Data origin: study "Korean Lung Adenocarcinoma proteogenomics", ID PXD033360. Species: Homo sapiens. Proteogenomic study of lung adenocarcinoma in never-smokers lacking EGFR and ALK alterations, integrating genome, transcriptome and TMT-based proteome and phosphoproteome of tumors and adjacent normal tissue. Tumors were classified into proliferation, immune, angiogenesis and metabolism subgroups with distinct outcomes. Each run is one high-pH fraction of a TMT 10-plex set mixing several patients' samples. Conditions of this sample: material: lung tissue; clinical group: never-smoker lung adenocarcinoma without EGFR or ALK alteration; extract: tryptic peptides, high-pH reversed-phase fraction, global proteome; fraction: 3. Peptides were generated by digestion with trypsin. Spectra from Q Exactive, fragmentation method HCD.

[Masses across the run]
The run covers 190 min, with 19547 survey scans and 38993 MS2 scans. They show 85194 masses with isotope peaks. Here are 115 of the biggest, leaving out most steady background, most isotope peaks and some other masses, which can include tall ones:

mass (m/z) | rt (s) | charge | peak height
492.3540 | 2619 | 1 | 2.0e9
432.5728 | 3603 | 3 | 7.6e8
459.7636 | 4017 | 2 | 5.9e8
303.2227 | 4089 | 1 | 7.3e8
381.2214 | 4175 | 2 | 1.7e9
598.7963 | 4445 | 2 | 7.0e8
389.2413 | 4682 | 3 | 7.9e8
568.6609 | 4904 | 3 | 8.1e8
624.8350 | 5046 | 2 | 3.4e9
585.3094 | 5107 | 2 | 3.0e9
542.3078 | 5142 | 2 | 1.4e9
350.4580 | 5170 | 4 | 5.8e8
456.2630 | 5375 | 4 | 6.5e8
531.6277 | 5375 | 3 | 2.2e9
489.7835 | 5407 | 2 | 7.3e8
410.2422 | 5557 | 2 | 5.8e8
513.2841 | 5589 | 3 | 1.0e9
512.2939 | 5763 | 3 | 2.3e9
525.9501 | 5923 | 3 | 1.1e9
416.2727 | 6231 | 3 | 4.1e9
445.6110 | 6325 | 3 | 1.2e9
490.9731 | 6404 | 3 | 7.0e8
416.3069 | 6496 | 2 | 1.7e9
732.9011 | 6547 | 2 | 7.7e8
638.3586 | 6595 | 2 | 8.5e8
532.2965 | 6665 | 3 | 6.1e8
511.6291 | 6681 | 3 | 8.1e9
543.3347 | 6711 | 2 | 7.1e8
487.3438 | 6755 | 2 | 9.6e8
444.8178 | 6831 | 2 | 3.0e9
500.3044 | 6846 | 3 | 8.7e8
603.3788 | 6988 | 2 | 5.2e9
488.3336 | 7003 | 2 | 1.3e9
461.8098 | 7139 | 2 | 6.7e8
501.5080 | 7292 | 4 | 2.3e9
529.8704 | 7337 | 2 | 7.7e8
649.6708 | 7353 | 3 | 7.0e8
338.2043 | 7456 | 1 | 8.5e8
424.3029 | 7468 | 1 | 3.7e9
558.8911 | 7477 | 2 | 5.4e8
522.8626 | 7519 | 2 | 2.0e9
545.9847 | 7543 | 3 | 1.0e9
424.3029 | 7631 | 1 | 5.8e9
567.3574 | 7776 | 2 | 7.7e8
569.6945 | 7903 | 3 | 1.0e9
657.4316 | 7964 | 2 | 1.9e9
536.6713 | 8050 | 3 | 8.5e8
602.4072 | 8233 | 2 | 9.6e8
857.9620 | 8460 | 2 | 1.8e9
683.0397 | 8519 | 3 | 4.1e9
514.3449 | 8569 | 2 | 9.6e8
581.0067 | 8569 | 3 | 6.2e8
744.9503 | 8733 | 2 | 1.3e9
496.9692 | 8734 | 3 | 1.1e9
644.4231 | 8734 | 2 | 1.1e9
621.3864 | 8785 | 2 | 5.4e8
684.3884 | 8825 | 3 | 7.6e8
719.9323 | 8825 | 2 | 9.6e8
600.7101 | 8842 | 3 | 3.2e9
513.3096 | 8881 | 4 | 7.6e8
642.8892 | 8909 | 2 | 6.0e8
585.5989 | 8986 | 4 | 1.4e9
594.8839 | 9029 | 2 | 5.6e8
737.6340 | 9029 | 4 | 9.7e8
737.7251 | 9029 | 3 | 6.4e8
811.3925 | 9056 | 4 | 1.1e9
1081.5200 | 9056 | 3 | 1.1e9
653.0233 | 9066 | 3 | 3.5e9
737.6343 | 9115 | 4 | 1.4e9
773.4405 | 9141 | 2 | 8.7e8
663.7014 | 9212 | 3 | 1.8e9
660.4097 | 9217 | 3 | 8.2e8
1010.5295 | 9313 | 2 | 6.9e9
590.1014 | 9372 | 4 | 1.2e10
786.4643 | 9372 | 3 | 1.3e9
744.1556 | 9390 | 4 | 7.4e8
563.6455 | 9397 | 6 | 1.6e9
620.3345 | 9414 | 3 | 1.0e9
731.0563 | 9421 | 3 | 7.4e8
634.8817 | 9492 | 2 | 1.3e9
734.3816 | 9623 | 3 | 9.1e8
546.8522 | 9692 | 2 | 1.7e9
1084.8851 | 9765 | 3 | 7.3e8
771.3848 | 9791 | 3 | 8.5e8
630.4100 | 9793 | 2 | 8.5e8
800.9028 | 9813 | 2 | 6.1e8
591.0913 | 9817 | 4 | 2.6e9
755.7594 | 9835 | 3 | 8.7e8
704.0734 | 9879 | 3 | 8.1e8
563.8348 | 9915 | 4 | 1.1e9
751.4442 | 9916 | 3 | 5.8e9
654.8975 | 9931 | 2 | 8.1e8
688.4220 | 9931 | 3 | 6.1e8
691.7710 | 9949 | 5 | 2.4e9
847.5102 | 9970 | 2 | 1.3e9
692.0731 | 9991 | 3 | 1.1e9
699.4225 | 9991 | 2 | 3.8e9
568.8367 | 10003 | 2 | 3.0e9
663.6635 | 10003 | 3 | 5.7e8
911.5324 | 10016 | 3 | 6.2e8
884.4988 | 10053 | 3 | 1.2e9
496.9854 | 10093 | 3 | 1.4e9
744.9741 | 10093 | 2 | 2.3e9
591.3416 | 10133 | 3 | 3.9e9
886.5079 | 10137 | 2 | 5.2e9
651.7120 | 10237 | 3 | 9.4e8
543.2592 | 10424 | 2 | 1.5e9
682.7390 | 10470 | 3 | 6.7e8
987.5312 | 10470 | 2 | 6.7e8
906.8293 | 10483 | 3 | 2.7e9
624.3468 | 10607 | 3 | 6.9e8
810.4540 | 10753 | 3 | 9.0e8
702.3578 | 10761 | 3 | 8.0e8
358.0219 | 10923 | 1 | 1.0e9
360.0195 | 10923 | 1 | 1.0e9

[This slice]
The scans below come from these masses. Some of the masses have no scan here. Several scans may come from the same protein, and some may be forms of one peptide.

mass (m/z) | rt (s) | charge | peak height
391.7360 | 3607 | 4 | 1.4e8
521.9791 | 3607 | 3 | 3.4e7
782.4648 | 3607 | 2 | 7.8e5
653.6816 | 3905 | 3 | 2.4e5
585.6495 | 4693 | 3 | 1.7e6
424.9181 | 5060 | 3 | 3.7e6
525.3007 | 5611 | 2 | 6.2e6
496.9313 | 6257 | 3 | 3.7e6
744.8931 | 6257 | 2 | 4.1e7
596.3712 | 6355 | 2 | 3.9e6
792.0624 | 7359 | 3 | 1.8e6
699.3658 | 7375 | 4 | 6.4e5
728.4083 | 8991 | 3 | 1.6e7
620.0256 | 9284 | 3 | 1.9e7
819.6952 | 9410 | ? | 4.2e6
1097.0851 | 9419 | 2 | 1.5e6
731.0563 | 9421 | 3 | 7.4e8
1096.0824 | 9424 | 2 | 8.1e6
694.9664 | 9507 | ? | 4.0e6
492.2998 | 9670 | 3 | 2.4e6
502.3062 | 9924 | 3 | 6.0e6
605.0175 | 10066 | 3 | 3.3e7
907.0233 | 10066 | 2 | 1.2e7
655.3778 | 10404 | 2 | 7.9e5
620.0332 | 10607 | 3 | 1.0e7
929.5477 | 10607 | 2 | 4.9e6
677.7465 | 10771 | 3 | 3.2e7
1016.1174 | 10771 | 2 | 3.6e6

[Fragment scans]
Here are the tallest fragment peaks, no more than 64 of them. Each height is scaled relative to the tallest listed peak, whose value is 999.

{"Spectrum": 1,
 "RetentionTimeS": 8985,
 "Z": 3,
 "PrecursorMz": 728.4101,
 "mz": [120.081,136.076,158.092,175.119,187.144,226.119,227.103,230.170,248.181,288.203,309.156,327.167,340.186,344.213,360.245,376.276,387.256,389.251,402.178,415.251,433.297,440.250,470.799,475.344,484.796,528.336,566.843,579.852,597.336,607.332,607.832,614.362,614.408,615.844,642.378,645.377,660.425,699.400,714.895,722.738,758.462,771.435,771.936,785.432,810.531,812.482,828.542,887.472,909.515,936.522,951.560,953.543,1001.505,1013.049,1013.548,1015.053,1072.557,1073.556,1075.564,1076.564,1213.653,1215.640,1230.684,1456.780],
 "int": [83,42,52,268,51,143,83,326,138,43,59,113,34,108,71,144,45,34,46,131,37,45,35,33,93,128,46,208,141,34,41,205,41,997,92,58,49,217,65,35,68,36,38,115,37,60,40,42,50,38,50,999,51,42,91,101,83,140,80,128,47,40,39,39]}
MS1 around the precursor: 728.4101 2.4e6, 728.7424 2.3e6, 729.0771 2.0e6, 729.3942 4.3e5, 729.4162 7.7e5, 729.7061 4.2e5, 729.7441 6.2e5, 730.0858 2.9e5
Peak labels: 120.081 = imm F | 158.092 = y1-NH3 | 175.119 = y1 | 226.119 = int PQ | 227.103 = int PE | 230.170 = tag ion | 288.203 = y2 | 309.156 = int PQT-H2O | 327.167 = int PQT | 340.186 = int PEI | 344.213 = b1 | 387.256 = a2 | 389.251 = y3 | 415.251 = b2 | 440.250 = int IPQT | 484.796 = b7++ | 528.336 = b3 | 597.336 = y5-NH3 | 607.332 = b9-NH3++ | 607.832 = b9-NH3++ isotope | 614.362 = y5 | 615.844 = b9++ | 642.378 = b4 | 699.400 = b5 | 722.738 = precursor-NH3+++ | 785.432 = b12++ | 812.482 = b6 | 936.522 = y8-NH3 | 951.560 = b7-NH3 | 953.543 = y8 | 1213.653 = b9-NH3 | 1215.640 = y10 | 1230.684 = b9 | 1456.780 = b11
ID: [TMT6plex]-NALNGIRFDPEIPQTLR
Confidence: 99%

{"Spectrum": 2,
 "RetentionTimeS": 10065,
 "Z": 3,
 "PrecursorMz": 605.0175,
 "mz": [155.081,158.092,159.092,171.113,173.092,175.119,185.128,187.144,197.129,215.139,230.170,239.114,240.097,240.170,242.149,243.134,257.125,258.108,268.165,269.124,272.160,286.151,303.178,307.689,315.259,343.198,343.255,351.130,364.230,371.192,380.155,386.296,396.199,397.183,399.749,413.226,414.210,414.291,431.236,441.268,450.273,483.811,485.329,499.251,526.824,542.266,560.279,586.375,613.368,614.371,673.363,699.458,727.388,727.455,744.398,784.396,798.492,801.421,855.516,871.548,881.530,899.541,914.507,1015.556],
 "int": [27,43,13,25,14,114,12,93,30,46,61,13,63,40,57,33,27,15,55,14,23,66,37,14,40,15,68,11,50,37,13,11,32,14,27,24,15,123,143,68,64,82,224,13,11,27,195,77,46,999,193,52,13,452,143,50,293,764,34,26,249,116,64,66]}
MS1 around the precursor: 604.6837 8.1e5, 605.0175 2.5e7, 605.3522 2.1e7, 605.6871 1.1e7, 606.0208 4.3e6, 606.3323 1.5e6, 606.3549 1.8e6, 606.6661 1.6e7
Peak labels: 155.081 = int AT-H2O | 158.092 = y1-NH3 | 171.113 = int LG | 173.092 = int AT | 175.119 = y1 | 185.128 = int LA | 187.144 = int TL-CO | 197.129 = int TL-H2O | 215.139 = int TL | 230.170 = tag ion | 240.097 = int EQ-H2O | 242.149 = int LGA | 243.134 = int EL | 257.125 = int QQ | 258.108 = int EQ | 272.160 = int TLG | 286.151 = y2-NH3 | 303.178 = y2 | 315.259 = a1 | 343.198 = int ATLG | 343.255 = b1 | 371.192 = int LEQ | 386.296 = a2 | 413.226 = y3-H2O | 414.210 = y3-NH3 | 414.291 = b2 | 431.236 = y3 | 485.329 = b3 | 499.251 = int LEQQ | 542.266 = y4-H2O | 560.279 = y4 | 586.375 = a4 | 614.371 = b4 | 673.363 = y5 | 699.458 = a5 | 727.388 = y14-NH3++ | 727.455 = b5 | 744.398 = y6 | 784.396 = y7-NH3 | 798.492 = b6 | 801.421 = y7 | 871.548 = a7 | 881.530 = b7-H2O | 899.541 = b7 | 914.507 = y8 | 1015.556 = y9
ID: [TMT6plex]-LAAELATLGALEQQR
Confidence: 99%

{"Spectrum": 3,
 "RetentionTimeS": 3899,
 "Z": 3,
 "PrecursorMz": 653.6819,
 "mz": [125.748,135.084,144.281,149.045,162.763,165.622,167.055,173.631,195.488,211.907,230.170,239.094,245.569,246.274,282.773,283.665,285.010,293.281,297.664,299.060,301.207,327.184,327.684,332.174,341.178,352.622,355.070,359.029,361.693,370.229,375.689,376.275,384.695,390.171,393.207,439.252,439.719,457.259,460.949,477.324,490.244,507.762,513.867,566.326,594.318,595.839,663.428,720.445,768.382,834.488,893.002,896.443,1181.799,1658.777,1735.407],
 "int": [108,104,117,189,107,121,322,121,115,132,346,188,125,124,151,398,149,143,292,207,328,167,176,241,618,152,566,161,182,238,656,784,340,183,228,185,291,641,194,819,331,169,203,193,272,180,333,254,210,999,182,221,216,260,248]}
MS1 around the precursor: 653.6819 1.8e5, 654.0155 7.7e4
Peak labels: 230.170 = tag ion | 297.664 = b4++ | 301.207 = b1 | 332.174 = b5-H2O++ | 341.178 = b5++ | 370.229 = b2 | 375.689 = b6-H2O++ | 376.275 = y1 | 384.695 = b6++ | 439.252 = b3-H2O | 439.719 = b7-H2O++ | 457.259 = b3 | 477.324 = y2 | 490.244 = b8-H2O++ | 566.326 = a4 | 594.318 = b4 | 663.428 = y4 | 720.445 = y5 | 768.382 = b6 | 834.488 = y7 | 896.443 = b7
ID: [TMT6plex]-AS[Dehydrated]SHSSQTQGGGSVTK[TMT6plex]
Confidence: 75%
Competing matches: [TMT6plex]-ASS[Dehydrated]HSSQTQGGGSVTK[TMT6plex] 10%

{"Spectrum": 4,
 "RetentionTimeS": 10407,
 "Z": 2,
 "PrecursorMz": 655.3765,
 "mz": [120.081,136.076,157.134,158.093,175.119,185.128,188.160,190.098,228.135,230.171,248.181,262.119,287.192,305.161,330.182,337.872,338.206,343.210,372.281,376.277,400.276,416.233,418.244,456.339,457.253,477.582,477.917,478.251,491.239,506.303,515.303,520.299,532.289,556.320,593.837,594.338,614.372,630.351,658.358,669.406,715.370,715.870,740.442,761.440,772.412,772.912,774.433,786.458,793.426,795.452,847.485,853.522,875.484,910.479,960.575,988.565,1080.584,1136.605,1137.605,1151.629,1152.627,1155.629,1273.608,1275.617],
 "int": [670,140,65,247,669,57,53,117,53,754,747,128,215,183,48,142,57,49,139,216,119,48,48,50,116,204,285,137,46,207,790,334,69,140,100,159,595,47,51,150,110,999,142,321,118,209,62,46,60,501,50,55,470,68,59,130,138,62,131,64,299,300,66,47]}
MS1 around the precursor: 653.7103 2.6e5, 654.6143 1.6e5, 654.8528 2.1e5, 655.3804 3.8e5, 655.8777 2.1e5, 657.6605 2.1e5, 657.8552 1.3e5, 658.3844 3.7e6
Peak labels: 120.081 = imm F | 158.093 = y1-NH3 | 175.119 = y1 | 228.135 = int NL | 230.171 = tag ion | 262.119 = int FN | 287.192 = b1 | 305.161 = y2-NH3 | 372.281 = a2 | 400.276 = b2 | 418.244 = y3-NH3 | 515.303 = b3 | 532.289 = y4-NH3 | 614.372 = b4 | 761.440 = b5 | 795.452 = y6 | 847.485 = a6 | 875.484 = b6 | 910.479 = y7 | 960.575 = a7 | 988.565 = b7
ID: [TMT6plex]-GIDVFNLFR
Confidence: 99%

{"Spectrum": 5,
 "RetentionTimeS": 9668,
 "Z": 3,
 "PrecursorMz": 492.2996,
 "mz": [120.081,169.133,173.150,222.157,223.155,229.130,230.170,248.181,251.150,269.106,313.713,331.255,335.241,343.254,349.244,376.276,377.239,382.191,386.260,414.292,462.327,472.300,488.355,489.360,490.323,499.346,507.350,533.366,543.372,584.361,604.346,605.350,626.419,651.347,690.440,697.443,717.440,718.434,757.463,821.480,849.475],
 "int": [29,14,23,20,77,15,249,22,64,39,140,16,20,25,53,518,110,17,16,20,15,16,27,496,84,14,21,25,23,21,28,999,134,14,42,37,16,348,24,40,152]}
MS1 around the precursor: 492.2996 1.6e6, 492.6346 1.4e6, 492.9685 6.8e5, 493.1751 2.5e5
Peak labels: 120.081 = imm F | 223.155 = int HL-CO | 230.170 = tag ion | 251.150 = int HL | 269.106 = int MH | 313.713 = y3++ | 349.244 = a1 | 376.276 = y1 | 377.239 = b1 | 382.191 = int LMH | 462.327 = a2 | 489.360 = y2 | 490.323 = b2 | 605.350 = b3 | 626.419 = y3 | 690.440 = a4 | 718.434 = b4 | 757.463 = y4 | 821.480 = a5 | 849.475 = b5
ID: [TMT6plex]-FLDLMHLK[TMT6plex]
Confidence: 99%

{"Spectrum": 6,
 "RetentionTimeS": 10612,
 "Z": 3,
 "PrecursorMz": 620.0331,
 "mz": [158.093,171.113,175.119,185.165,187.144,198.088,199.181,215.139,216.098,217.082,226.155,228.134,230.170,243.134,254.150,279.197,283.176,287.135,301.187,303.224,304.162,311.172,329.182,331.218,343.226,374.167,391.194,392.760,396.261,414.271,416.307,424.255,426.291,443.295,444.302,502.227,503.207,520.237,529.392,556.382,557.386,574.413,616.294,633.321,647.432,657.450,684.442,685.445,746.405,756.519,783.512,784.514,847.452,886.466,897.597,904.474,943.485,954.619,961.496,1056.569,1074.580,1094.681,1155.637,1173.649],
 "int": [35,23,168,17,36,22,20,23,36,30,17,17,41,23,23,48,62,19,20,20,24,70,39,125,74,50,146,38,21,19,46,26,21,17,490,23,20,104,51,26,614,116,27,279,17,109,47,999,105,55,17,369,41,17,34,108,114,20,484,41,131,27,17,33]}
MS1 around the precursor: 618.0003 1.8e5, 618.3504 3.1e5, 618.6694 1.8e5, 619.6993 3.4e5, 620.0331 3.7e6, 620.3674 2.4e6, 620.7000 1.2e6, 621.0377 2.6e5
Peak labels: 158.093 = y1-NH3 | 171.113 = int LG | 175.119 = y1 | 187.144 = int TI-CO | 198.088 = int GGT-H2O | 215.139 = int TI | 216.098 = int GGT | 217.082 = int ES | 228.134 = int QV | 230.170 = tag ion | 243.134 = int LE | 287.135 = y2-NH3 | 303.224 = a1 | 304.162 = y2 | 329.182 = int LGGT | 331.218 = b1 | 374.167 = y3-NH3 | 391.194 = y3 | 416.307 = a2 | 426.291 = b2-H2O | 444.302 = b2 | 502.227 = y4-H2O | 503.207 = y4-NH3 | 520.237 = y4 | 529.392 = a3 | 557.386 = b3 | 616.294 = y5-NH3 | 633.321 = y5 | 657.450 = a4 | 685.445 = b4 | 746.405 = y6 | 756.519 = a5 | 784.514 = b5 | 847.452 = y7 | 886.466 = y8-H2O | 897.597 = b6 | 904.474 = y8 | 943.485 = y9-H2O | 954.619 = b7 | 961.496 = y9 | 1056.569 = y10-H2O | 1074.580 = y10 | 1094.681 = b9-H2O | 1155.637 = y11-H2O | 1173.649 = y11
ID: [TMT6plex]-TLLQVLGGTILESER
Confidence: 99%

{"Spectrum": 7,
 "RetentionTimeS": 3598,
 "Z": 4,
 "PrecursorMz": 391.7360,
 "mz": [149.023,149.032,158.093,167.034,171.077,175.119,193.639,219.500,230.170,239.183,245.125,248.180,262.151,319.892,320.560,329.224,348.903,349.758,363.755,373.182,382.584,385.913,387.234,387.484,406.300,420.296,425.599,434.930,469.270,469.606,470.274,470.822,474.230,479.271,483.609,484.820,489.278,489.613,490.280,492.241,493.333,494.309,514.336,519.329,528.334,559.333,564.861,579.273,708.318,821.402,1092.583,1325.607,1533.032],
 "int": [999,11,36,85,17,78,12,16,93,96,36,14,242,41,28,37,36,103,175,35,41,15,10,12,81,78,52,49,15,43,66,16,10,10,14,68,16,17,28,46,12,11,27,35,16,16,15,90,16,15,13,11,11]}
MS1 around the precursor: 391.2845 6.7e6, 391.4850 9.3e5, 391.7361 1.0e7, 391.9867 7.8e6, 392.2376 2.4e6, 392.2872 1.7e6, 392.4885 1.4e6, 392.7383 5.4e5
Peak labels: 158.093 = y1-NH3 | 175.119 = y1 | 193.639 = b1++ | 230.170 = tag ion | 245.125 = y2-NH3 | 262.151 = y2 | 329.224 = b4+++ | 363.755 = b2-NH3++ | 373.182 = y3-H2O | 387.234 = precursor-H2O++++ | 387.484 = precursor-NH3++++ | 420.296 = b3-NH3++ | 434.930 = b7+++ | 474.230 = y4-H2O | 484.820 = b4-NH3++ | 492.241 = y4 | 493.333 = b4++ | 528.334 = b5-NH3++ | 579.273 = y5 | 708.318 = y6 | 821.402 = y7
ID: [TMT6plex]-RK[TMT6plex]LESTESR
Confidence: 99%

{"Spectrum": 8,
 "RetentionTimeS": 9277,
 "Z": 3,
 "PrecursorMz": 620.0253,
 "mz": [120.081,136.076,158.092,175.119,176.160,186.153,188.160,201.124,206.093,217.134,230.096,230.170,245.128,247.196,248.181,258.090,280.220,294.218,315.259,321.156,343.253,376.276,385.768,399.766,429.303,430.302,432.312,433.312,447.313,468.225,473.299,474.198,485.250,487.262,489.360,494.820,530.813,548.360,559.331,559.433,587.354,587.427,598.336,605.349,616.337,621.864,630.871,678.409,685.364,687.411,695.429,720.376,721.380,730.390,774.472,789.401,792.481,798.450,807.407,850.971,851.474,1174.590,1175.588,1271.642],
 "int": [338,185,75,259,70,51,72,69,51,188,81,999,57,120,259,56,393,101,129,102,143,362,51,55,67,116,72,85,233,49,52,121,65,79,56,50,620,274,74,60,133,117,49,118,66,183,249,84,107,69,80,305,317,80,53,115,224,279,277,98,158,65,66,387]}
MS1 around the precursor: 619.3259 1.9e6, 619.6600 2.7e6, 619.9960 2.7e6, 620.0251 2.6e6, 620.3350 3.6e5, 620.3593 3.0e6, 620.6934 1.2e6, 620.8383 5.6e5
Peak labels: 120.081 = imm F | 136.076 = imm Y | 158.092 = y1-NH3 | 175.119 = y1 | 230.170 = tag ion | 294.218 = b1++ | 321.156 = y2-NH3 | 399.766 = b4++ | 468.225 = y3-NH3 | 473.299 = b5++ | 474.198 = int PGGFD | 485.250 = y3 | 530.813 = b6++ | 559.433 = a1 | 587.354 = b7++ | 587.427 = b1 | 598.336 = y4 | 621.864 = b8-H2O++ | 630.871 = b8++ | 678.409 = b9-H2O++ | 685.364 = y5 | 687.411 = b9++ | 798.450 = y6 | 1174.590 = y10 | 1175.588 = y10 isotope | 1271.642 = y11
ID: [TMT6plex]-K[TMT6plex]PGGFDISLFYR
Confidence: 99%

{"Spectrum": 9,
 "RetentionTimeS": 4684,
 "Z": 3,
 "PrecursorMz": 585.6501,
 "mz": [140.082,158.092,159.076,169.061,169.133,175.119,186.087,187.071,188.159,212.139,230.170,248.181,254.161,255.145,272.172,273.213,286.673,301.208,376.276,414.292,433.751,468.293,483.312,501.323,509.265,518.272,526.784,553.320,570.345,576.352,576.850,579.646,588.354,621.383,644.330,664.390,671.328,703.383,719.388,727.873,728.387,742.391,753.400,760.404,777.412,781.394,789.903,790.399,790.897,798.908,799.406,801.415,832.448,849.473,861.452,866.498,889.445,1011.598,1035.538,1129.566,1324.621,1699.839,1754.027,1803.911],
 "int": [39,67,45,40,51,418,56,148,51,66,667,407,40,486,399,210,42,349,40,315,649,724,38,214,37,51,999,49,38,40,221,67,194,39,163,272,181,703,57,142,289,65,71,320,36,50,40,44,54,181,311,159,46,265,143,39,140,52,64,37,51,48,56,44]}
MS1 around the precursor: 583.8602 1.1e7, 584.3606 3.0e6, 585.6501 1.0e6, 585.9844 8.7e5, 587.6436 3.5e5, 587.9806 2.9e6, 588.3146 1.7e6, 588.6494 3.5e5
Peak labels: 158.092 = y1-NH3 | 159.076 = int GE-CO | 169.061 = int GE-H2O | 175.119 = y1 | 186.087 = int GQ | 187.071 = int GE | 230.170 = tag ion | 254.161 = y2-H2O | 255.145 = y2-NH3 | 272.172 = y2 | 273.213 = a1 | 301.208 = b1 | 414.292 = b2 | 433.751 = y8++ | 468.293 = y4 | 483.312 = b3-H2O | 501.323 = b3 | 518.272 = y10-NH3++ | 526.784 = y10++ | 570.345 = b4-H2O | 579.646 = precursor-H2O+++ | 588.354 = b4 | 644.330 = b11++ | 664.390 = y6-NH3 | 671.328 = y13++ | 703.383 = b5 | 727.873 = y14++ | 742.391 = b13++ | 760.404 = b6 | 849.473 = y8-NH3 | 861.452 = a7 | 866.498 = y8 | 889.445 = b7 | 1035.538 = y10-NH3 | 1324.621 = y13-NH3
ID: [TMT6plex]-ALSSDGEGQGRPVPR
Confidence: 99%

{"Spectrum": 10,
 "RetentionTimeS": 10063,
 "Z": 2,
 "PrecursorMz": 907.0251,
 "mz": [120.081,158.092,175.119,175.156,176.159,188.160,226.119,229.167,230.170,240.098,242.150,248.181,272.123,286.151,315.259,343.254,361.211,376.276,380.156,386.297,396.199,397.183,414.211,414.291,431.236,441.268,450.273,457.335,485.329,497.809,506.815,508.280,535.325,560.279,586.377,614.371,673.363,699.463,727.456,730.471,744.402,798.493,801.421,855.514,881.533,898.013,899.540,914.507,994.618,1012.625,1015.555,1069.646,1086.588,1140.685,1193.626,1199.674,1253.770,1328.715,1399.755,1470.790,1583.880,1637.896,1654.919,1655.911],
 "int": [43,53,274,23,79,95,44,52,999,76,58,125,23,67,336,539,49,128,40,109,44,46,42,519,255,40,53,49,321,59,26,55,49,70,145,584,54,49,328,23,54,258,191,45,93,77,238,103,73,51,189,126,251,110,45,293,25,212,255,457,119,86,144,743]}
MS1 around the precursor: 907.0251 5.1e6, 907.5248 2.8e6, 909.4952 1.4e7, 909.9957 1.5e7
Same neutral mass as scan 2, in a different charge state and at about the same time. Recurring here: scan 2's y1, y3, y4, y5, y6, y7, y8 and y9.
Peak labels: 158.092 = y1-NH3 | 175.119 = y1 | 230.170 = tag ion | 242.150 = int LGA | 272.123 = int AAE | 286.151 = y2-NH3 | 315.259 = a1 | 343.254 = b1 | 386.297 = a2 | 414.211 = y3-NH3 | 414.291 = b2 | 431.236 = y3 | 457.335 = a3 | 485.329 = b3 | 508.280 = y9++ | 560.279 = y4 | 586.377 = a4 | 614.371 = b4 | 673.363 = y5 | 699.463 = a5 | 727.456 = b5 | 744.402 = y6 | 798.493 = b6 | 801.421 = y7 | 881.533 = b7-H2O | 898.013 = precursor-H2O++ | 899.540 = b7 | 914.507 = y8 | 994.618 = b8-H2O | 1012.625 = b8 | 1015.555 = y9 | 1069.646 = b9 | 1086.588 = y10 | 1140.685 = b10 | 1199.674 = y11 | 1253.770 = b11 | 1328.715 = y12 | 1399.755 = y13 | 1470.790 = y14
ID: [TMT6plex]-LAAELATLGALEQQR
Confidence: 99%

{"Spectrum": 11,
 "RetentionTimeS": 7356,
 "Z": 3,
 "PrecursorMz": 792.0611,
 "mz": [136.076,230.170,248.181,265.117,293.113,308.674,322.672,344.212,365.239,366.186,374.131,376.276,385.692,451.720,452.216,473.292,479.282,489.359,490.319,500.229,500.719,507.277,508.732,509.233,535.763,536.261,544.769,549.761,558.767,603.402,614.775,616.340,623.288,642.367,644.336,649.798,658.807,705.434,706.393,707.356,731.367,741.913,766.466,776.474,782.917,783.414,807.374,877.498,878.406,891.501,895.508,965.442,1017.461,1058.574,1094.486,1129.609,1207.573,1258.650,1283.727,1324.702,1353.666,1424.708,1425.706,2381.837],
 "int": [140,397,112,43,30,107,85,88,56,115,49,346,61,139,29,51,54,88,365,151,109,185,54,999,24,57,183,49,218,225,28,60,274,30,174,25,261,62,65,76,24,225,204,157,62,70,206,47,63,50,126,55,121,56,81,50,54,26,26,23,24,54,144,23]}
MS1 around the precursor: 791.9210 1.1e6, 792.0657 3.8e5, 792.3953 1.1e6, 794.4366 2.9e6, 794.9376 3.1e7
Peak labels: 136.076 = imm Y | 230.170 = tag ion | 265.117 = int YE-CO | 293.113 = int YE | 322.672 = b3++ | 344.212 = b1 | 366.186 = b4++ | 374.131 = int SGND | 376.276 = y1 | 385.692 = b5-H2O++ | 451.720 = b6++ | 473.292 = y2-NH3 | 479.282 = a2 | 490.319 = y2 | 500.229 = b7-H2O++ | 500.719 = b7-NH3++ | 507.277 = b2 | 509.233 = b7++ | 549.761 = b8-H2O++ | 558.767 = b8++ | 603.402 = y3 | 614.775 = b9-NH3++ | 616.340 = a3 | 623.288 = b9++ | 644.336 = b3 | 649.798 = b10-H2O++ | 658.807 = b10++ | 731.367 = b4 | 766.466 = y4 | 877.498 = y5-H2O | 895.508 = y5 | 1017.461 = b7 | 1058.574 = y6 | 1129.609 = y7 | 1258.650 = y8
ID: [TMT6plex]-NYHSGNDVEAYEYLNK[TMT6plex]
Confidence: 99%

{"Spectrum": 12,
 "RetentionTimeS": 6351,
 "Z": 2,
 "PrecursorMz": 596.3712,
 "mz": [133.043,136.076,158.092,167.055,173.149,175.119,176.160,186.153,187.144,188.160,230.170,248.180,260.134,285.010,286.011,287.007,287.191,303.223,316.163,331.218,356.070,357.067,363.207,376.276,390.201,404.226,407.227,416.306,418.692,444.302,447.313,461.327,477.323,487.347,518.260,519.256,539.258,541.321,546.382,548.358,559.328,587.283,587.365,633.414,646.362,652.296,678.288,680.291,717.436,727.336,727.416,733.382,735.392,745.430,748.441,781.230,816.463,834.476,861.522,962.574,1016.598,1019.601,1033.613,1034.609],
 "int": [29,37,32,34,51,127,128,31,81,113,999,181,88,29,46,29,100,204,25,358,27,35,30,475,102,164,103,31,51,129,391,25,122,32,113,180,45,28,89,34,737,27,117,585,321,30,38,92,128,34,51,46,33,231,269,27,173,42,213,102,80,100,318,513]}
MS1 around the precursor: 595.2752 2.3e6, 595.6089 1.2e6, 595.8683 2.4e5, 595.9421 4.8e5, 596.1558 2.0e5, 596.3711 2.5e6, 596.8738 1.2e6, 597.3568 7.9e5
Peak labels: 230.170 = tag ion | 303.223 = a1 | 331.218 = b1 | 376.276 = y1 | 416.306 = a2 | 444.302 = b2 | 447.313 = y2 | 541.321 = b3-H2O | 546.382 = y3 | 559.328 = b3 | 587.365 = precursor-H2O++ | 633.414 = y4 | 646.362 = b4 | 717.436 = a5 | 727.416 = b5-H2O | 745.430 = b5 | 748.441 = y5 | 816.463 = b6 | 861.522 = y6
ID: [TMT6plex]-TLDSVAK[TMT6plex]
Confidence: 99%
Another precursor seems to contribute: [TMT6plex]-C[Carbamidomethyl]QC[Carbamidomethyl]PSGMTLDATGR [z=3] - 175.119 = y1 | 404.226 = y4 | 518.260 = b2 | 519.256 = y5 | 678.288 = b3 | 733.382 = y7

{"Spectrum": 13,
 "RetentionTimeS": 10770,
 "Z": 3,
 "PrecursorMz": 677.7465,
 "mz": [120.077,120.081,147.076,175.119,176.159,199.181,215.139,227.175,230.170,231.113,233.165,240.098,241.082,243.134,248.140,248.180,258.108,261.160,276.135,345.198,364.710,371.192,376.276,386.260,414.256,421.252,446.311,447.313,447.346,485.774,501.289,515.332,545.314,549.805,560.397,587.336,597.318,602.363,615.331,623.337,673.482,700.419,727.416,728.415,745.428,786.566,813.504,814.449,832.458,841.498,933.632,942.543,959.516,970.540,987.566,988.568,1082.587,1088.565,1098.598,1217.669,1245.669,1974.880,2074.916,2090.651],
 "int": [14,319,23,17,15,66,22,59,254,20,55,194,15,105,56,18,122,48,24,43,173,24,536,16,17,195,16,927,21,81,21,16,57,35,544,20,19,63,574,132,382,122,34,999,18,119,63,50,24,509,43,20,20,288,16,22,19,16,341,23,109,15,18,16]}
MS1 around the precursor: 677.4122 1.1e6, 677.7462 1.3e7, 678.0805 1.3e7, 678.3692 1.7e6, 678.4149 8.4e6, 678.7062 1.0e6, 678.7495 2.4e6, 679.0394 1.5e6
Peak labels: 120.081 = imm F | 199.181 = int LL-CO | 215.139 = int LE-CO | 227.175 = int LL | 230.170 = tag ion | 233.165 = int FI-CO | 240.098 = int EQ-H2O | 243.134 = int LE | 248.140 = int QF-CO | 258.108 = int EQ | 261.160 = int FI | 276.135 = int QF | 371.192 = int LEQ | 376.276 = y1 | 386.260 = a2 | 414.256 = b2 | 447.313 = y2 | 501.289 = b3 | 560.397 = y3 | 587.336 = a4 | 597.318 = b4-H2O | 615.331 = b4 | 673.482 = y4 | 700.419 = a5 | 728.415 = b5 | 786.566 = y5 | 813.504 = a6 | 841.498 = b6 | 933.632 = y6 | 942.543 = a7 | 970.540 = b7 | 1098.598 = b8 | 1217.669 = a9 | 1245.669 = b9
ID: [TMT6plex]-PSSNLLEQFILLAK[TMT6plex]
Confidence: 99%

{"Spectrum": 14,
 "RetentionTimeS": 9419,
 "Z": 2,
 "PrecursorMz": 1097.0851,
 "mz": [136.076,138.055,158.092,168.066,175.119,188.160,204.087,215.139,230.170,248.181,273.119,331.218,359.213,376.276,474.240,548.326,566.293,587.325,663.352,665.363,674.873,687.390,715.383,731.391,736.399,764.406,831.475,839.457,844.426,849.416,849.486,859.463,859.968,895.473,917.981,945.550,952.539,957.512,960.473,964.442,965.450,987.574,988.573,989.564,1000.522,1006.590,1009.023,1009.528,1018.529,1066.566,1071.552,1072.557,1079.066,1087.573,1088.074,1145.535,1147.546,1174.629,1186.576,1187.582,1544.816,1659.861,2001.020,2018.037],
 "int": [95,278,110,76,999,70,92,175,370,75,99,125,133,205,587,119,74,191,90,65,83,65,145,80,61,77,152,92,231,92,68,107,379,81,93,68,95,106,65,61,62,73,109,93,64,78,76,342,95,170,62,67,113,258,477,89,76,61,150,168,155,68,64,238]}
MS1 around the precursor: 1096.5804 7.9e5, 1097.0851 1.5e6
Peak labels: 136.076 = imm Y | 158.092 = y1-NH3 | 175.119 = y1 | 230.170 = tag ion | 273.119 = y2-NH3 | 331.218 = a1 | 359.213 = b1 | 474.240 = b2 | 566.293 = y4 | 587.325 = b3 | 665.363 = y5 | 687.390 = a4 | 715.383 = b4 | 736.399 = y6 | 831.475 = y7-H2O | 844.426 = b5 | 849.486 = y7 | 859.463 = y14++ | 859.968 = y14++ isotope | 957.512 = b6 | 987.574 = y8-H2O | 988.573 = y8-H2O isotope | 1000.522 = b15-NH3++ | 1009.023 = b15++ | 1009.528 = b15++ isotope | 1071.552 = b7 | 1072.557 = b7 isotope | 1087.573 = precursor-NH3++ | 1088.074 = precursor-NH3++ isotope | 1186.576 = b8 | 1187.582 = b8 isotope
ID: [TMT6plex]-EDLQELNDRLAVYIDR with an M+2 precursor
Confidence: 98%

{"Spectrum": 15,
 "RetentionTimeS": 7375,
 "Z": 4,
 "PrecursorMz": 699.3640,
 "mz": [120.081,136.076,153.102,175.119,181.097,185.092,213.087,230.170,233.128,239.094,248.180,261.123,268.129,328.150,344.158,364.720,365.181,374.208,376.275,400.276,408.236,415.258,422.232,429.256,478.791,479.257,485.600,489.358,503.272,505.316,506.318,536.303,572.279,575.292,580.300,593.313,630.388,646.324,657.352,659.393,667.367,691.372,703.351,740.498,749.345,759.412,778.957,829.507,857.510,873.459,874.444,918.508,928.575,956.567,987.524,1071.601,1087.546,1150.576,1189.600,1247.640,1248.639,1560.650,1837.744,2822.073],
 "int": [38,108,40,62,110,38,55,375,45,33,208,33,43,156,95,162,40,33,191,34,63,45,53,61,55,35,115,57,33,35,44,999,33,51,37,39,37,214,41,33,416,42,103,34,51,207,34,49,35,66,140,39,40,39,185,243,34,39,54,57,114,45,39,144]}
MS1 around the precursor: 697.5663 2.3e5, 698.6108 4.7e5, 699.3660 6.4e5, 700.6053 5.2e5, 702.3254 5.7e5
Peak labels: 136.076 = imm Y | 175.119 = y1 | 230.170 = tag ion | 233.128 = int PY-CO | 261.123 = int PY | 328.150 = int VDP[Oxidation] | 344.158 = int NQT | 374.208 = int PYL | 429.256 = b6++ | 478.791 = b7++ | 536.303 = b8++ | 575.292 = y5 | 646.324 = y6 | 657.352 = b10++ | 759.412 = y7 | 829.507 = a6 | 857.510 = b6 | 874.444 = y8 | 928.575 = a7 | 956.567 = b7 | 987.524 = y9 | 1071.601 = b8 | 1150.576 = y10 | 1247.640 = y11 | 1248.639 = y11 isotope
ID: [TMT6plex]-RAAETVVDP[Oxidation]EMTPYLDIANQTGR with an M+2 precursor
Confidence: 50%
Competing matches: [TMT6plex]-RAAETVVDPEM[Oxidation]TPYLDIANQTGR with an M+2 precursor 40%

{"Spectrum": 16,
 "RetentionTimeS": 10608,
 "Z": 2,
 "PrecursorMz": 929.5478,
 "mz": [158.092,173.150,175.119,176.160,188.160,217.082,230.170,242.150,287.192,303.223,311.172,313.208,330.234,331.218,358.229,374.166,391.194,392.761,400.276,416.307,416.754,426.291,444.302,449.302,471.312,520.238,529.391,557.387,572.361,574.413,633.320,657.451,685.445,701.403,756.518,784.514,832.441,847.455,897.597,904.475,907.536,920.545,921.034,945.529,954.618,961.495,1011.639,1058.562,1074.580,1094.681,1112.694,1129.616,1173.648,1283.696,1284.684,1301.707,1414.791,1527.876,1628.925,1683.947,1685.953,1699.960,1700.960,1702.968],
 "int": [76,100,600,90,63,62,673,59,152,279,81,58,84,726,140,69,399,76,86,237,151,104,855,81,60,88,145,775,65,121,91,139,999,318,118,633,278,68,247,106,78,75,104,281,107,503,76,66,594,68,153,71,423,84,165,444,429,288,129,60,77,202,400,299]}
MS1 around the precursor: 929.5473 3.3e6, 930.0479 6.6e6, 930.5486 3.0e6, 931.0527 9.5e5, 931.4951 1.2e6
Same neutral mass as scan 6, at another charge and at about the same time. Recurring here: scan 6's y3, y4, y5, y7, y8, y9, y10 and y11.
Peak labels: 158.092 = y1-NH3 | 175.119 = y1 | 217.082 = int ES | 230.170 = tag ion | 242.150 = int LQ | 303.223 = a1 | 331.218 = b1 | 374.166 = y3-NH3 | 391.194 = y3 | 416.307 = a2 | 426.291 = b2-H2O | 444.302 = b2 | 520.238 = y4 | 529.391 = a3 | 557.387 = b3 | 633.320 = y5 | 657.451 = a4 | 685.445 = b4 | 756.518 = a5 | 784.514 = b5 | 847.455 = y7 | 897.597 = b6 | 904.475 = y8 | 920.545 = precursor-H2O++ | 921.034 = precursor-NH3++ | 954.618 = b7 | 961.495 = y9 | 1011.639 = b8 | 1074.580 = y10 | 1094.681 = b9-H2O | 1112.694 = b9 | 1173.648 = y11 | 1283.696 = y12-H2O | 1284.684 = y12-NH3 | 1301.707 = y12 | 1414.791 = y13 | 1527.876 = y14
ID: [TMT6plex]-TLLQVLGGTILESER
Confidence: 99%

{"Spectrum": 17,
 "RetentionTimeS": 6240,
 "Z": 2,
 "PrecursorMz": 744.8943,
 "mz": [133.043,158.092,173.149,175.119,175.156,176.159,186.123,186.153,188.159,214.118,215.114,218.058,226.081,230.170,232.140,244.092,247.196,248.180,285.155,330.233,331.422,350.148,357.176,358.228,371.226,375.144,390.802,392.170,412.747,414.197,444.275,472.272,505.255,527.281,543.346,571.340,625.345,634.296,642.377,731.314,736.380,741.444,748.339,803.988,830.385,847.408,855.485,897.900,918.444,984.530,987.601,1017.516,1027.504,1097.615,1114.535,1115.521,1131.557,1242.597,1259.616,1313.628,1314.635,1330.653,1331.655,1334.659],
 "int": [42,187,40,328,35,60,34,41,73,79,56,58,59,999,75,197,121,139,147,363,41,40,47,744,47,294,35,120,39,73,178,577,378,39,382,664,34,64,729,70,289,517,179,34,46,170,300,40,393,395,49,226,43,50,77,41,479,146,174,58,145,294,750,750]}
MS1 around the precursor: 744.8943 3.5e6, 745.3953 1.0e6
Peak labels: 133.043 = imm C(cam) | 158.092 = y1-NH3 | 175.119 = y1 | 186.123 = int NV-CO | 214.118 = int NV | 215.114 = y2-NH3 | 218.058 = int C[Carbamidomethyl]G | 226.081 = int NE-H2O | 230.170 = tag ion | 232.140 = y2 | 244.092 = int NE | 285.155 = int NVA | 330.233 = a1 | 357.176 = int NEL | 358.228 = b1 | 375.144 = y3-NH3 | 392.170 = y3 | 414.197 = int AVNE | 444.275 = a2 | 472.272 = b2 | 505.255 = y4 | 543.346 = a3 | 571.340 = b3 | 625.345 = b4-NH3 | 634.296 = y5 | 642.377 = b4 | 731.314 = y6-NH3 | 736.380 = precursor-NH3++ | 741.444 = b5 | 748.339 = y6 | 830.385 = y7-NH3 | 847.408 = y7 | 855.485 = b6 | 918.444 = y8 | 984.530 = b7 | 1017.516 = y9 | 1097.615 = b8 | 1114.535 = y10-NH3 | 1131.557 = y10
ID: [TMT6plex]-QNVAVNELC[Carbamidomethyl]GR
Confidence: 99%

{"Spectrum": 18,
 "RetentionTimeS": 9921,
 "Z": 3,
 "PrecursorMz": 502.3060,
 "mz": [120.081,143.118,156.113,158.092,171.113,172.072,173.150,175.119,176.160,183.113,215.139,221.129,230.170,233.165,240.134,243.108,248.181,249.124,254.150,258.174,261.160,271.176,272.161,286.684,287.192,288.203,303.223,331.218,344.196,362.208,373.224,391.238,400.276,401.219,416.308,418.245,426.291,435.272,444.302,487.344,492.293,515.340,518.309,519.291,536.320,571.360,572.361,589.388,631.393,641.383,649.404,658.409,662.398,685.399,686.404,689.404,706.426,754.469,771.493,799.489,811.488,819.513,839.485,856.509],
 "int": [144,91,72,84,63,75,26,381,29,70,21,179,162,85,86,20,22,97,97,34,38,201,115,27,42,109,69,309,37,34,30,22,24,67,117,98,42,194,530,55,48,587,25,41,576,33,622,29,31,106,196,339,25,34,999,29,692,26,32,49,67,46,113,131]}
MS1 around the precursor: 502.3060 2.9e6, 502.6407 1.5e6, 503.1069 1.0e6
Peak labels: 120.081 = imm F | 143.118 = int LG-CO | 158.092 = y1-NH3 | 171.113 = int LG | 172.072 = int GN | 175.119 = y1 | 215.139 = int LT | 221.129 = int TF-CO | 230.170 = tag ion | 233.165 = int FL-CO | 243.108 = int AGN | 249.124 = int TF | 254.150 = int GLT-H2O | 261.160 = int FL | 271.176 = y2-NH3 | 272.161 = int GLT | 288.203 = y2 | 303.223 = a1 | 331.218 = b1 | 344.196 = int LTF-H2O | 362.208 = int LTF | 416.308 = a2 | 418.245 = y3-NH3 | 426.291 = b2-H2O | 435.272 = y3 | 444.302 = b2 | 487.344 = a3 | 515.340 = b3 | 518.309 = y4-H2O | 519.291 = y4-NH3 | 536.320 = y4 | 572.361 = b4 | 631.393 = y5-H2O | 649.404 = y5 | 658.409 = a5 | 686.404 = b5 | 689.404 = y6-NH3 | 706.426 = y6 | 771.493 = a6 | 799.489 = b6 | 819.513 = y7 | 839.485 = b7-NH3 | 856.509 = b7
ID: [TMT6plex]-TLAGNLGLTFLR
Confidence: 99%

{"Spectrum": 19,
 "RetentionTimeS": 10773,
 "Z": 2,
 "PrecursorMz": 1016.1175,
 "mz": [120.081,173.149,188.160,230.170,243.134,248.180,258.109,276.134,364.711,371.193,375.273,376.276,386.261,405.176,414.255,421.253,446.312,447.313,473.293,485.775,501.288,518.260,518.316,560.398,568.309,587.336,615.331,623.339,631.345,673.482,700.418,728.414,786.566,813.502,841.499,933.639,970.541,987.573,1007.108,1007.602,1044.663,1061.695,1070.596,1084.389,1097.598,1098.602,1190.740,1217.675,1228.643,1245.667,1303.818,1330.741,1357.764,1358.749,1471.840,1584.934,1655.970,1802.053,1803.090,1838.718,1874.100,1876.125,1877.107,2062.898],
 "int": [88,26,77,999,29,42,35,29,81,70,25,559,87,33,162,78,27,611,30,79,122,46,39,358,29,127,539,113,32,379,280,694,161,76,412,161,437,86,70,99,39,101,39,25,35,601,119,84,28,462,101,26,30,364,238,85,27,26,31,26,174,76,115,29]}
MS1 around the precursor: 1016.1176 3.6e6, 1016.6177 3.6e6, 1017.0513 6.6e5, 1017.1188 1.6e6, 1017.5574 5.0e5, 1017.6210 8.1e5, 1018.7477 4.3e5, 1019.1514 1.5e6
The same neutral mass as scan 13, at another charge and at about the same time. Recurring here: scan 13's b8, b9, y1, y2, y3, y4, y5 and y6.
Peak labels: 120.081 = imm F | 230.170 = tag ion | 243.134 = int LE | 258.109 = int EQ | 276.134 = int QF | 371.193 = int LEQ | 376.276 = y1 | 386.261 = a2 | 405.176 = int EQF | 414.255 = b2 | 447.313 = y2 | 473.293 = a3 | 501.288 = b3 | 518.260 = int LEQF | 560.398 = y3 | 587.336 = a4 | 615.331 = b4 | 673.482 = y4 | 700.418 = a5 | 728.414 = b5 | 786.566 = y5 | 813.502 = a6 | 841.499 = b6 | 933.639 = y6 | 970.541 = b7 | 1007.108 = precursor-H2O++ | 1007.602 = precursor-NH3++ | 1044.663 = y7-NH3 | 1061.695 = y7 | 1098.602 = b8 | 1190.740 = y8 | 1217.675 = a9 | 1228.643 = b9-NH3 | 1245.667 = b9 | 1303.818 = y9 | 1358.749 = b10 | 1471.840 = b11 | 1584.934 = b12 | 1655.970 = b13
ID: [TMT6plex]-PSSNLLEQFILLAK[TMT6plex]
Confidence: 99%

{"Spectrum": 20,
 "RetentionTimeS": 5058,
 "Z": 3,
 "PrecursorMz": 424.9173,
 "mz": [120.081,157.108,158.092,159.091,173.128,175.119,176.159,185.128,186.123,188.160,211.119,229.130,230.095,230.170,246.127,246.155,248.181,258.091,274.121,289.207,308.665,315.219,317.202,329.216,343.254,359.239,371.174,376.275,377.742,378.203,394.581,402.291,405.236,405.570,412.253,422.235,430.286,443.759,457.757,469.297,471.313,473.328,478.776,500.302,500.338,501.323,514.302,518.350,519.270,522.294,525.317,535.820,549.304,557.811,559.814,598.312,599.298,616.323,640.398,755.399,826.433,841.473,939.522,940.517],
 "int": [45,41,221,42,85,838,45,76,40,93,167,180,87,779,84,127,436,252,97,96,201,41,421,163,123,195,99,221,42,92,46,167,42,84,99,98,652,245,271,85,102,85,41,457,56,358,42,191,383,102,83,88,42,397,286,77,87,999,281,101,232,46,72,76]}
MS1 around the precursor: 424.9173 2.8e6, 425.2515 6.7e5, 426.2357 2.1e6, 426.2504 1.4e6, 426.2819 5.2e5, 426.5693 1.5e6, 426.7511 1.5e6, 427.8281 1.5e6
Peak labels: 157.108 = y1-H2O | 158.092 = y1-NH3 | 175.119 = y1 | 185.128 = int LA | 229.130 = y2-NH3 | 230.095 = int PC[Carbamidomethyl]-CO | 230.170 = tag ion | 246.127 = int C[Carbamidomethyl]I-CO | 246.155 = y2 | 258.091 = int PC[Carbamidomethyl] | 274.121 = int C[Carbamidomethyl]I | 289.207 = a1 | 308.665 = y5++ | 317.202 = b1 | 329.216 = b4++ | 359.239 = y3 | 371.174 = int PC[Carbamidomethyl]I | 377.742 = b5++ | 378.203 = y6-NH3++ | 402.291 = a2 | 422.235 = y7++ | 430.286 = b2 | 457.757 = b6++ | 473.328 = a3 | 478.776 = y8++ | 501.323 = b3 | 514.302 = b7++ | 519.270 = y4 | 599.298 = y5-NH3 | 616.323 = y5 | 640.398 = b4-NH3 | 755.399 = y6-NH3 | 826.433 = y7-NH3 | 939.522 = y8-NH3 | 940.517 = y8-NH3 isotope
ID: [TMT6plex]-SLARPC[Carbamidomethyl]IAR
Confidence: 99%

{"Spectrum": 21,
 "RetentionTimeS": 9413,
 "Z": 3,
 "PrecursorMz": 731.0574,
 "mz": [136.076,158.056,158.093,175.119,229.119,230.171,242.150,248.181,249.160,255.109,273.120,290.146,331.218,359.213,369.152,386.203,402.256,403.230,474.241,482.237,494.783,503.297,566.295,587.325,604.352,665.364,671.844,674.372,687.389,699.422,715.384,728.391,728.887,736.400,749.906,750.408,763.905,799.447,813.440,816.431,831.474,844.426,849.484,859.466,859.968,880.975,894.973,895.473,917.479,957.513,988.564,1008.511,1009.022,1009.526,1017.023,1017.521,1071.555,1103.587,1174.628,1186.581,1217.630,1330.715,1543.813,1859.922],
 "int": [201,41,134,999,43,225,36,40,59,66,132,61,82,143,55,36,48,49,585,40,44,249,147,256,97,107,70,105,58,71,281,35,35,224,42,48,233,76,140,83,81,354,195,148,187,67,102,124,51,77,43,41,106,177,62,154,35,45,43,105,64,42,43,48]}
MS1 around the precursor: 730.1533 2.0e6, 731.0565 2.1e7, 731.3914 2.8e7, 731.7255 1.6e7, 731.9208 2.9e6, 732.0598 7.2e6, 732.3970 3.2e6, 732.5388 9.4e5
Peak labels: 136.076 = imm Y | 158.093 = y1-NH3 | 175.119 = y1 | 229.119 = int DL | 230.171 = tag ion | 242.150 = int LQ | 273.120 = y2-NH3 | 290.146 = y2 | 331.218 = a1 | 359.213 = b1 | 386.203 = y3-NH3 | 403.230 = y3 | 474.241 = b2 | 494.783 = y8-NH3++ | 503.297 = y8++ | 566.295 = y4 | 587.325 = b3 | 665.364 = y5 | 671.844 = b9++ | 674.372 = y11++ | 687.389 = a4 | 715.384 = b4 | 728.391 = b10++ | 728.887 = b10++ isotope | 736.400 = y6 | 763.905 = b11++ | 813.440 = b12++ | 816.431 = a5 | 831.474 = y7-H2O | 844.426 = b5 | 849.484 = y7 | 859.466 = y14++ | 859.968 = y14++ isotope | 894.973 = b13++ | 895.473 = b13++ isotope | 957.513 = b6 | 988.564 = y8-NH3 | 1009.022 = b15++ | 1009.526 = b15++ isotope | 1071.555 = b7 | 1103.587 = y9-NH3 | 1186.581 = b8 | 1217.630 = y10-NH3 | 1330.715 = y11-NH3
ID: [TMT6plex]-EDLQELNDRLAVYIDR
Confidence: 99%

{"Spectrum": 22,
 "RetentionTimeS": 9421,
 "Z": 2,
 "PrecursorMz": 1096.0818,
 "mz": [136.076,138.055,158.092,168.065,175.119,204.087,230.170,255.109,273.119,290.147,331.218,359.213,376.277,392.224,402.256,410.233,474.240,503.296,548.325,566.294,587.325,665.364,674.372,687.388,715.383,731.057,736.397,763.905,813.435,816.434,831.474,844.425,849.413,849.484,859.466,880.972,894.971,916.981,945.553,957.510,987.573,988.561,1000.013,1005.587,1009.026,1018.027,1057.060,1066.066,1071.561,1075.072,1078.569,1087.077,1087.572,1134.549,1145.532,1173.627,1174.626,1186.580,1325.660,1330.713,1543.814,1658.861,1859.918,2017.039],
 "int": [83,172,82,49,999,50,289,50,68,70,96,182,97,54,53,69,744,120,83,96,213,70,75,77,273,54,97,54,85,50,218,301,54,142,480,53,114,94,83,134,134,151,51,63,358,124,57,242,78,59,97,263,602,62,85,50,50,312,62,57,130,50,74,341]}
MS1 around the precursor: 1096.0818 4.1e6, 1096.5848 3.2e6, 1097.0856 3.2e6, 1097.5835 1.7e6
The same neutral mass as scan 21, at another charge and at about the same time. Shared peaks include that scan's y2, y4, y5, y6, y7, y8++, y11++ and y14++.
Peak labels: 136.076 = imm Y | 158.092 = y1-NH3 | 175.119 = y1 | 230.170 = tag ion | 273.119 = y2-NH3 | 290.147 = y2 | 331.218 = a1 | 359.213 = b1 | 474.240 = b2 | 503.296 = y8++ | 566.294 = y4 | 587.325 = b3 | 665.364 = y5 | 674.372 = y11++ | 687.388 = a4 | 715.383 = b4 | 736.397 = y6 | 763.905 = b11++ | 813.435 = b12++ | 816.434 = a5 | 831.474 = y7-H2O | 844.425 = b5 | 849.484 = y7 | 859.466 = y14++ | 894.971 = b13++ | 916.981 = y15++ | 957.510 = b6 | 987.573 = y8-H2O | 988.561 = y8-NH3 | 1000.013 = b15-H2O++ | 1005.587 = y8 | 1009.026 = b15++ | 1071.561 = b7 | 1087.077 = precursor-H2O++ | 1087.572 = precursor-NH3++ | 1186.580 = b8 | 1325.660 = b9-NH3 | 1330.713 = y11-NH3 | 2017.039 = b15
ID: [TMT6plex]-EDLQELNDRLAVYIDR
Confidence: 99%

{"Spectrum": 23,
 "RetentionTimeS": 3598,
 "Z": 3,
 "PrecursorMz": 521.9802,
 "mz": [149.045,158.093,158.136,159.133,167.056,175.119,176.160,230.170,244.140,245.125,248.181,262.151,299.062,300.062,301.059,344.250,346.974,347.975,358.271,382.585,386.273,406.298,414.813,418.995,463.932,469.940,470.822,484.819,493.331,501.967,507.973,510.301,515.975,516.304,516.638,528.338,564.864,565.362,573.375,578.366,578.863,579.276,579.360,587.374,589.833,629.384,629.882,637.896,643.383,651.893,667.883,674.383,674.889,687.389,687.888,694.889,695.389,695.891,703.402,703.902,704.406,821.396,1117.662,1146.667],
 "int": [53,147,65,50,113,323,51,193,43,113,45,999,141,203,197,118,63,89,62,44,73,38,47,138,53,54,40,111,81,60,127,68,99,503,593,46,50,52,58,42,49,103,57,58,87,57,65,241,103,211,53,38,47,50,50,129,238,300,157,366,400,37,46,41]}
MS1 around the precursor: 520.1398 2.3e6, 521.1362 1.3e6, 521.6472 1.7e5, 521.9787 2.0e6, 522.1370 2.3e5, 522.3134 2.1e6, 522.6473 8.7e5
Same neutral mass as scan 7, at another charge and at about the same time. Recurring here: that scan's b4++, y1, y2, y5 and y7.
Peak labels: 158.093 = y1-NH3 | 175.119 = y1 | 230.170 = tag ion | 244.140 = y2-H2O | 245.125 = y2-NH3 | 262.151 = y2 | 386.273 = b1 | 484.819 = b4-NH3++ | 493.331 = b4++ | 515.975 = precursor-H2O+++ | 516.304 = precursor-NH3+++ | 516.638 = precursor-NH3+++ isotope | 528.338 = b5-NH3++ | 578.366 = b6-H2O++ | 578.863 = b6-NH3++ | 579.276 = y5 | 579.360 = b6-NH3++ isotope | 587.374 = b6++ | 589.833 = y8++ | 643.383 = b7-NH3++ | 651.893 = b7++ | 821.396 = y7
ID: [TMT6plex]-RK[TMT6plex]LESTESR
Confidence: 98%

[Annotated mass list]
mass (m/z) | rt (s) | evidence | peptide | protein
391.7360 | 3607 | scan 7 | [TMT6plex]-RK[TMT6plex]LESTESR | LMNA
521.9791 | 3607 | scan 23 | [TMT6plex]-RK[TMT6plex]LESTESR | LMNA
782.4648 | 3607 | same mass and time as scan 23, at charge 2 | [TMT6plex]-RK[TMT6plex]LESTESR | LMNA
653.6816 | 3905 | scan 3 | [TMT6plex]-AS[Dehydrated]SHSSQTQGGGSVTK[TMT6plex] (site uncertain) | LMNA
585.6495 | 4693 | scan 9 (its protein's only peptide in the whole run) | [TMT6plex]-ALSSDGEGQGRPVPR | ABCC3 (rests on one peptide)
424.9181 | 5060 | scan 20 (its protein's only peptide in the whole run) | [TMT6plex]-SLARPC[Carbamidomethyl]IAR | ASS1 (rests on one peptide)
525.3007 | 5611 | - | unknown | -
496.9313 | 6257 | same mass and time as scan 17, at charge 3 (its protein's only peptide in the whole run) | [TMT6plex]-QNVAVNELC[Carbamidomethyl]GR | ZYX (rests on one peptide)
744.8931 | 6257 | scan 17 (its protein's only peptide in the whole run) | [TMT6plex]-QNVAVNELC[Carbamidomethyl]GR | ZYX (rests on one peptide)
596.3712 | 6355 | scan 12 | [TMT6plex]-TLDSVAK[TMT6plex] | LMNA
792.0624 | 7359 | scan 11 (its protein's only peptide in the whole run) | [TMT6plex]-NYHSGNDVEAYEYLNK[TMT6plex] | NUB1 (rests on one peptide)
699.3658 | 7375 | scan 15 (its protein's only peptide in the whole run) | [TMT6plex]-RAAETVVDP[Oxidation]EMTPYLDIANQTGR with an M+2 precursor (site uncertain) | NUB1 (rests on one peptide)
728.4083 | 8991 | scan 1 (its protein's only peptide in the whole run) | [TMT6plex]-NALNGIRFDPEIPQTLR | RBPMS (rests on one peptide)
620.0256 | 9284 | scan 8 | [TMT6plex]-K[TMT6plex]PGGFDISLFYR | XRCC6
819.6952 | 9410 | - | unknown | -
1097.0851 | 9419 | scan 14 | [TMT6plex]-EDLQELNDRLAVYIDR with an M+2 precursor | LMNA
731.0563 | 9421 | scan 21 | [TMT6plex]-EDLQELNDRLAVYIDR | LMNA
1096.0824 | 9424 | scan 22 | [TMT6plex]-EDLQELNDRLAVYIDR | LMNA
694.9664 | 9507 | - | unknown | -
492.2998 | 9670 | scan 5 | [TMT6plex]-FLDLMHLK[TMT6plex] | XRCC6
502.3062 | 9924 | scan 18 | [TMT6plex]-TLAGNLGLTFLR | PGLYRP2
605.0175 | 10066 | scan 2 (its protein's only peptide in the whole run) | [TMT6plex]-LAAELATLGALEQQR | FAM98C (rests on one peptide)
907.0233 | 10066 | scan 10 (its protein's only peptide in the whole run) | [TMT6plex]-LAAELATLGALEQQR | FAM98C (rests on one peptide)
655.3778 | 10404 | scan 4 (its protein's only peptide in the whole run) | [TMT6plex]-GIDVFNLFR | FAM200C (rests on one peptide)
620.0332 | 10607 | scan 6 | [TMT6plex]-TLLQVLGGTILESER | NOP9
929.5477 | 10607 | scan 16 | [TMT6plex]-TLLQVLGGTILESER | NOP9
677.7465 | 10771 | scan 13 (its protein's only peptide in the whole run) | [TMT6plex]-PSSNLLEQFILLAK[TMT6plex] | COPS7B (rests on one peptide)
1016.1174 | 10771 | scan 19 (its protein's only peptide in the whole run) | [TMT6plex]-PSSNLLEQFILLAK[TMT6plex] | COPS7B (rests on one peptide)

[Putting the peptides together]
- Scans 3, 7, 12, 14, 21, 22 and 23: 4 peptides of Prelamin-A/C (LMNA, P02545). These scans cover residues 33-48, 91-97, 402-417 and 419-427 of its 664 residues.
- Scans 5 and 8: 2 peptides of X-ray repair cross-complementing protein 6 (XRCC6, P12956). These scans cover residues 199-218 of its 609 residues.
- Scans 11 and 15: 2 peptides of NEDD8 ultimate buster 1 (NUB1, Q9Y5A7). These scans cover residues 199-221 and 350-365 of its 615 residues.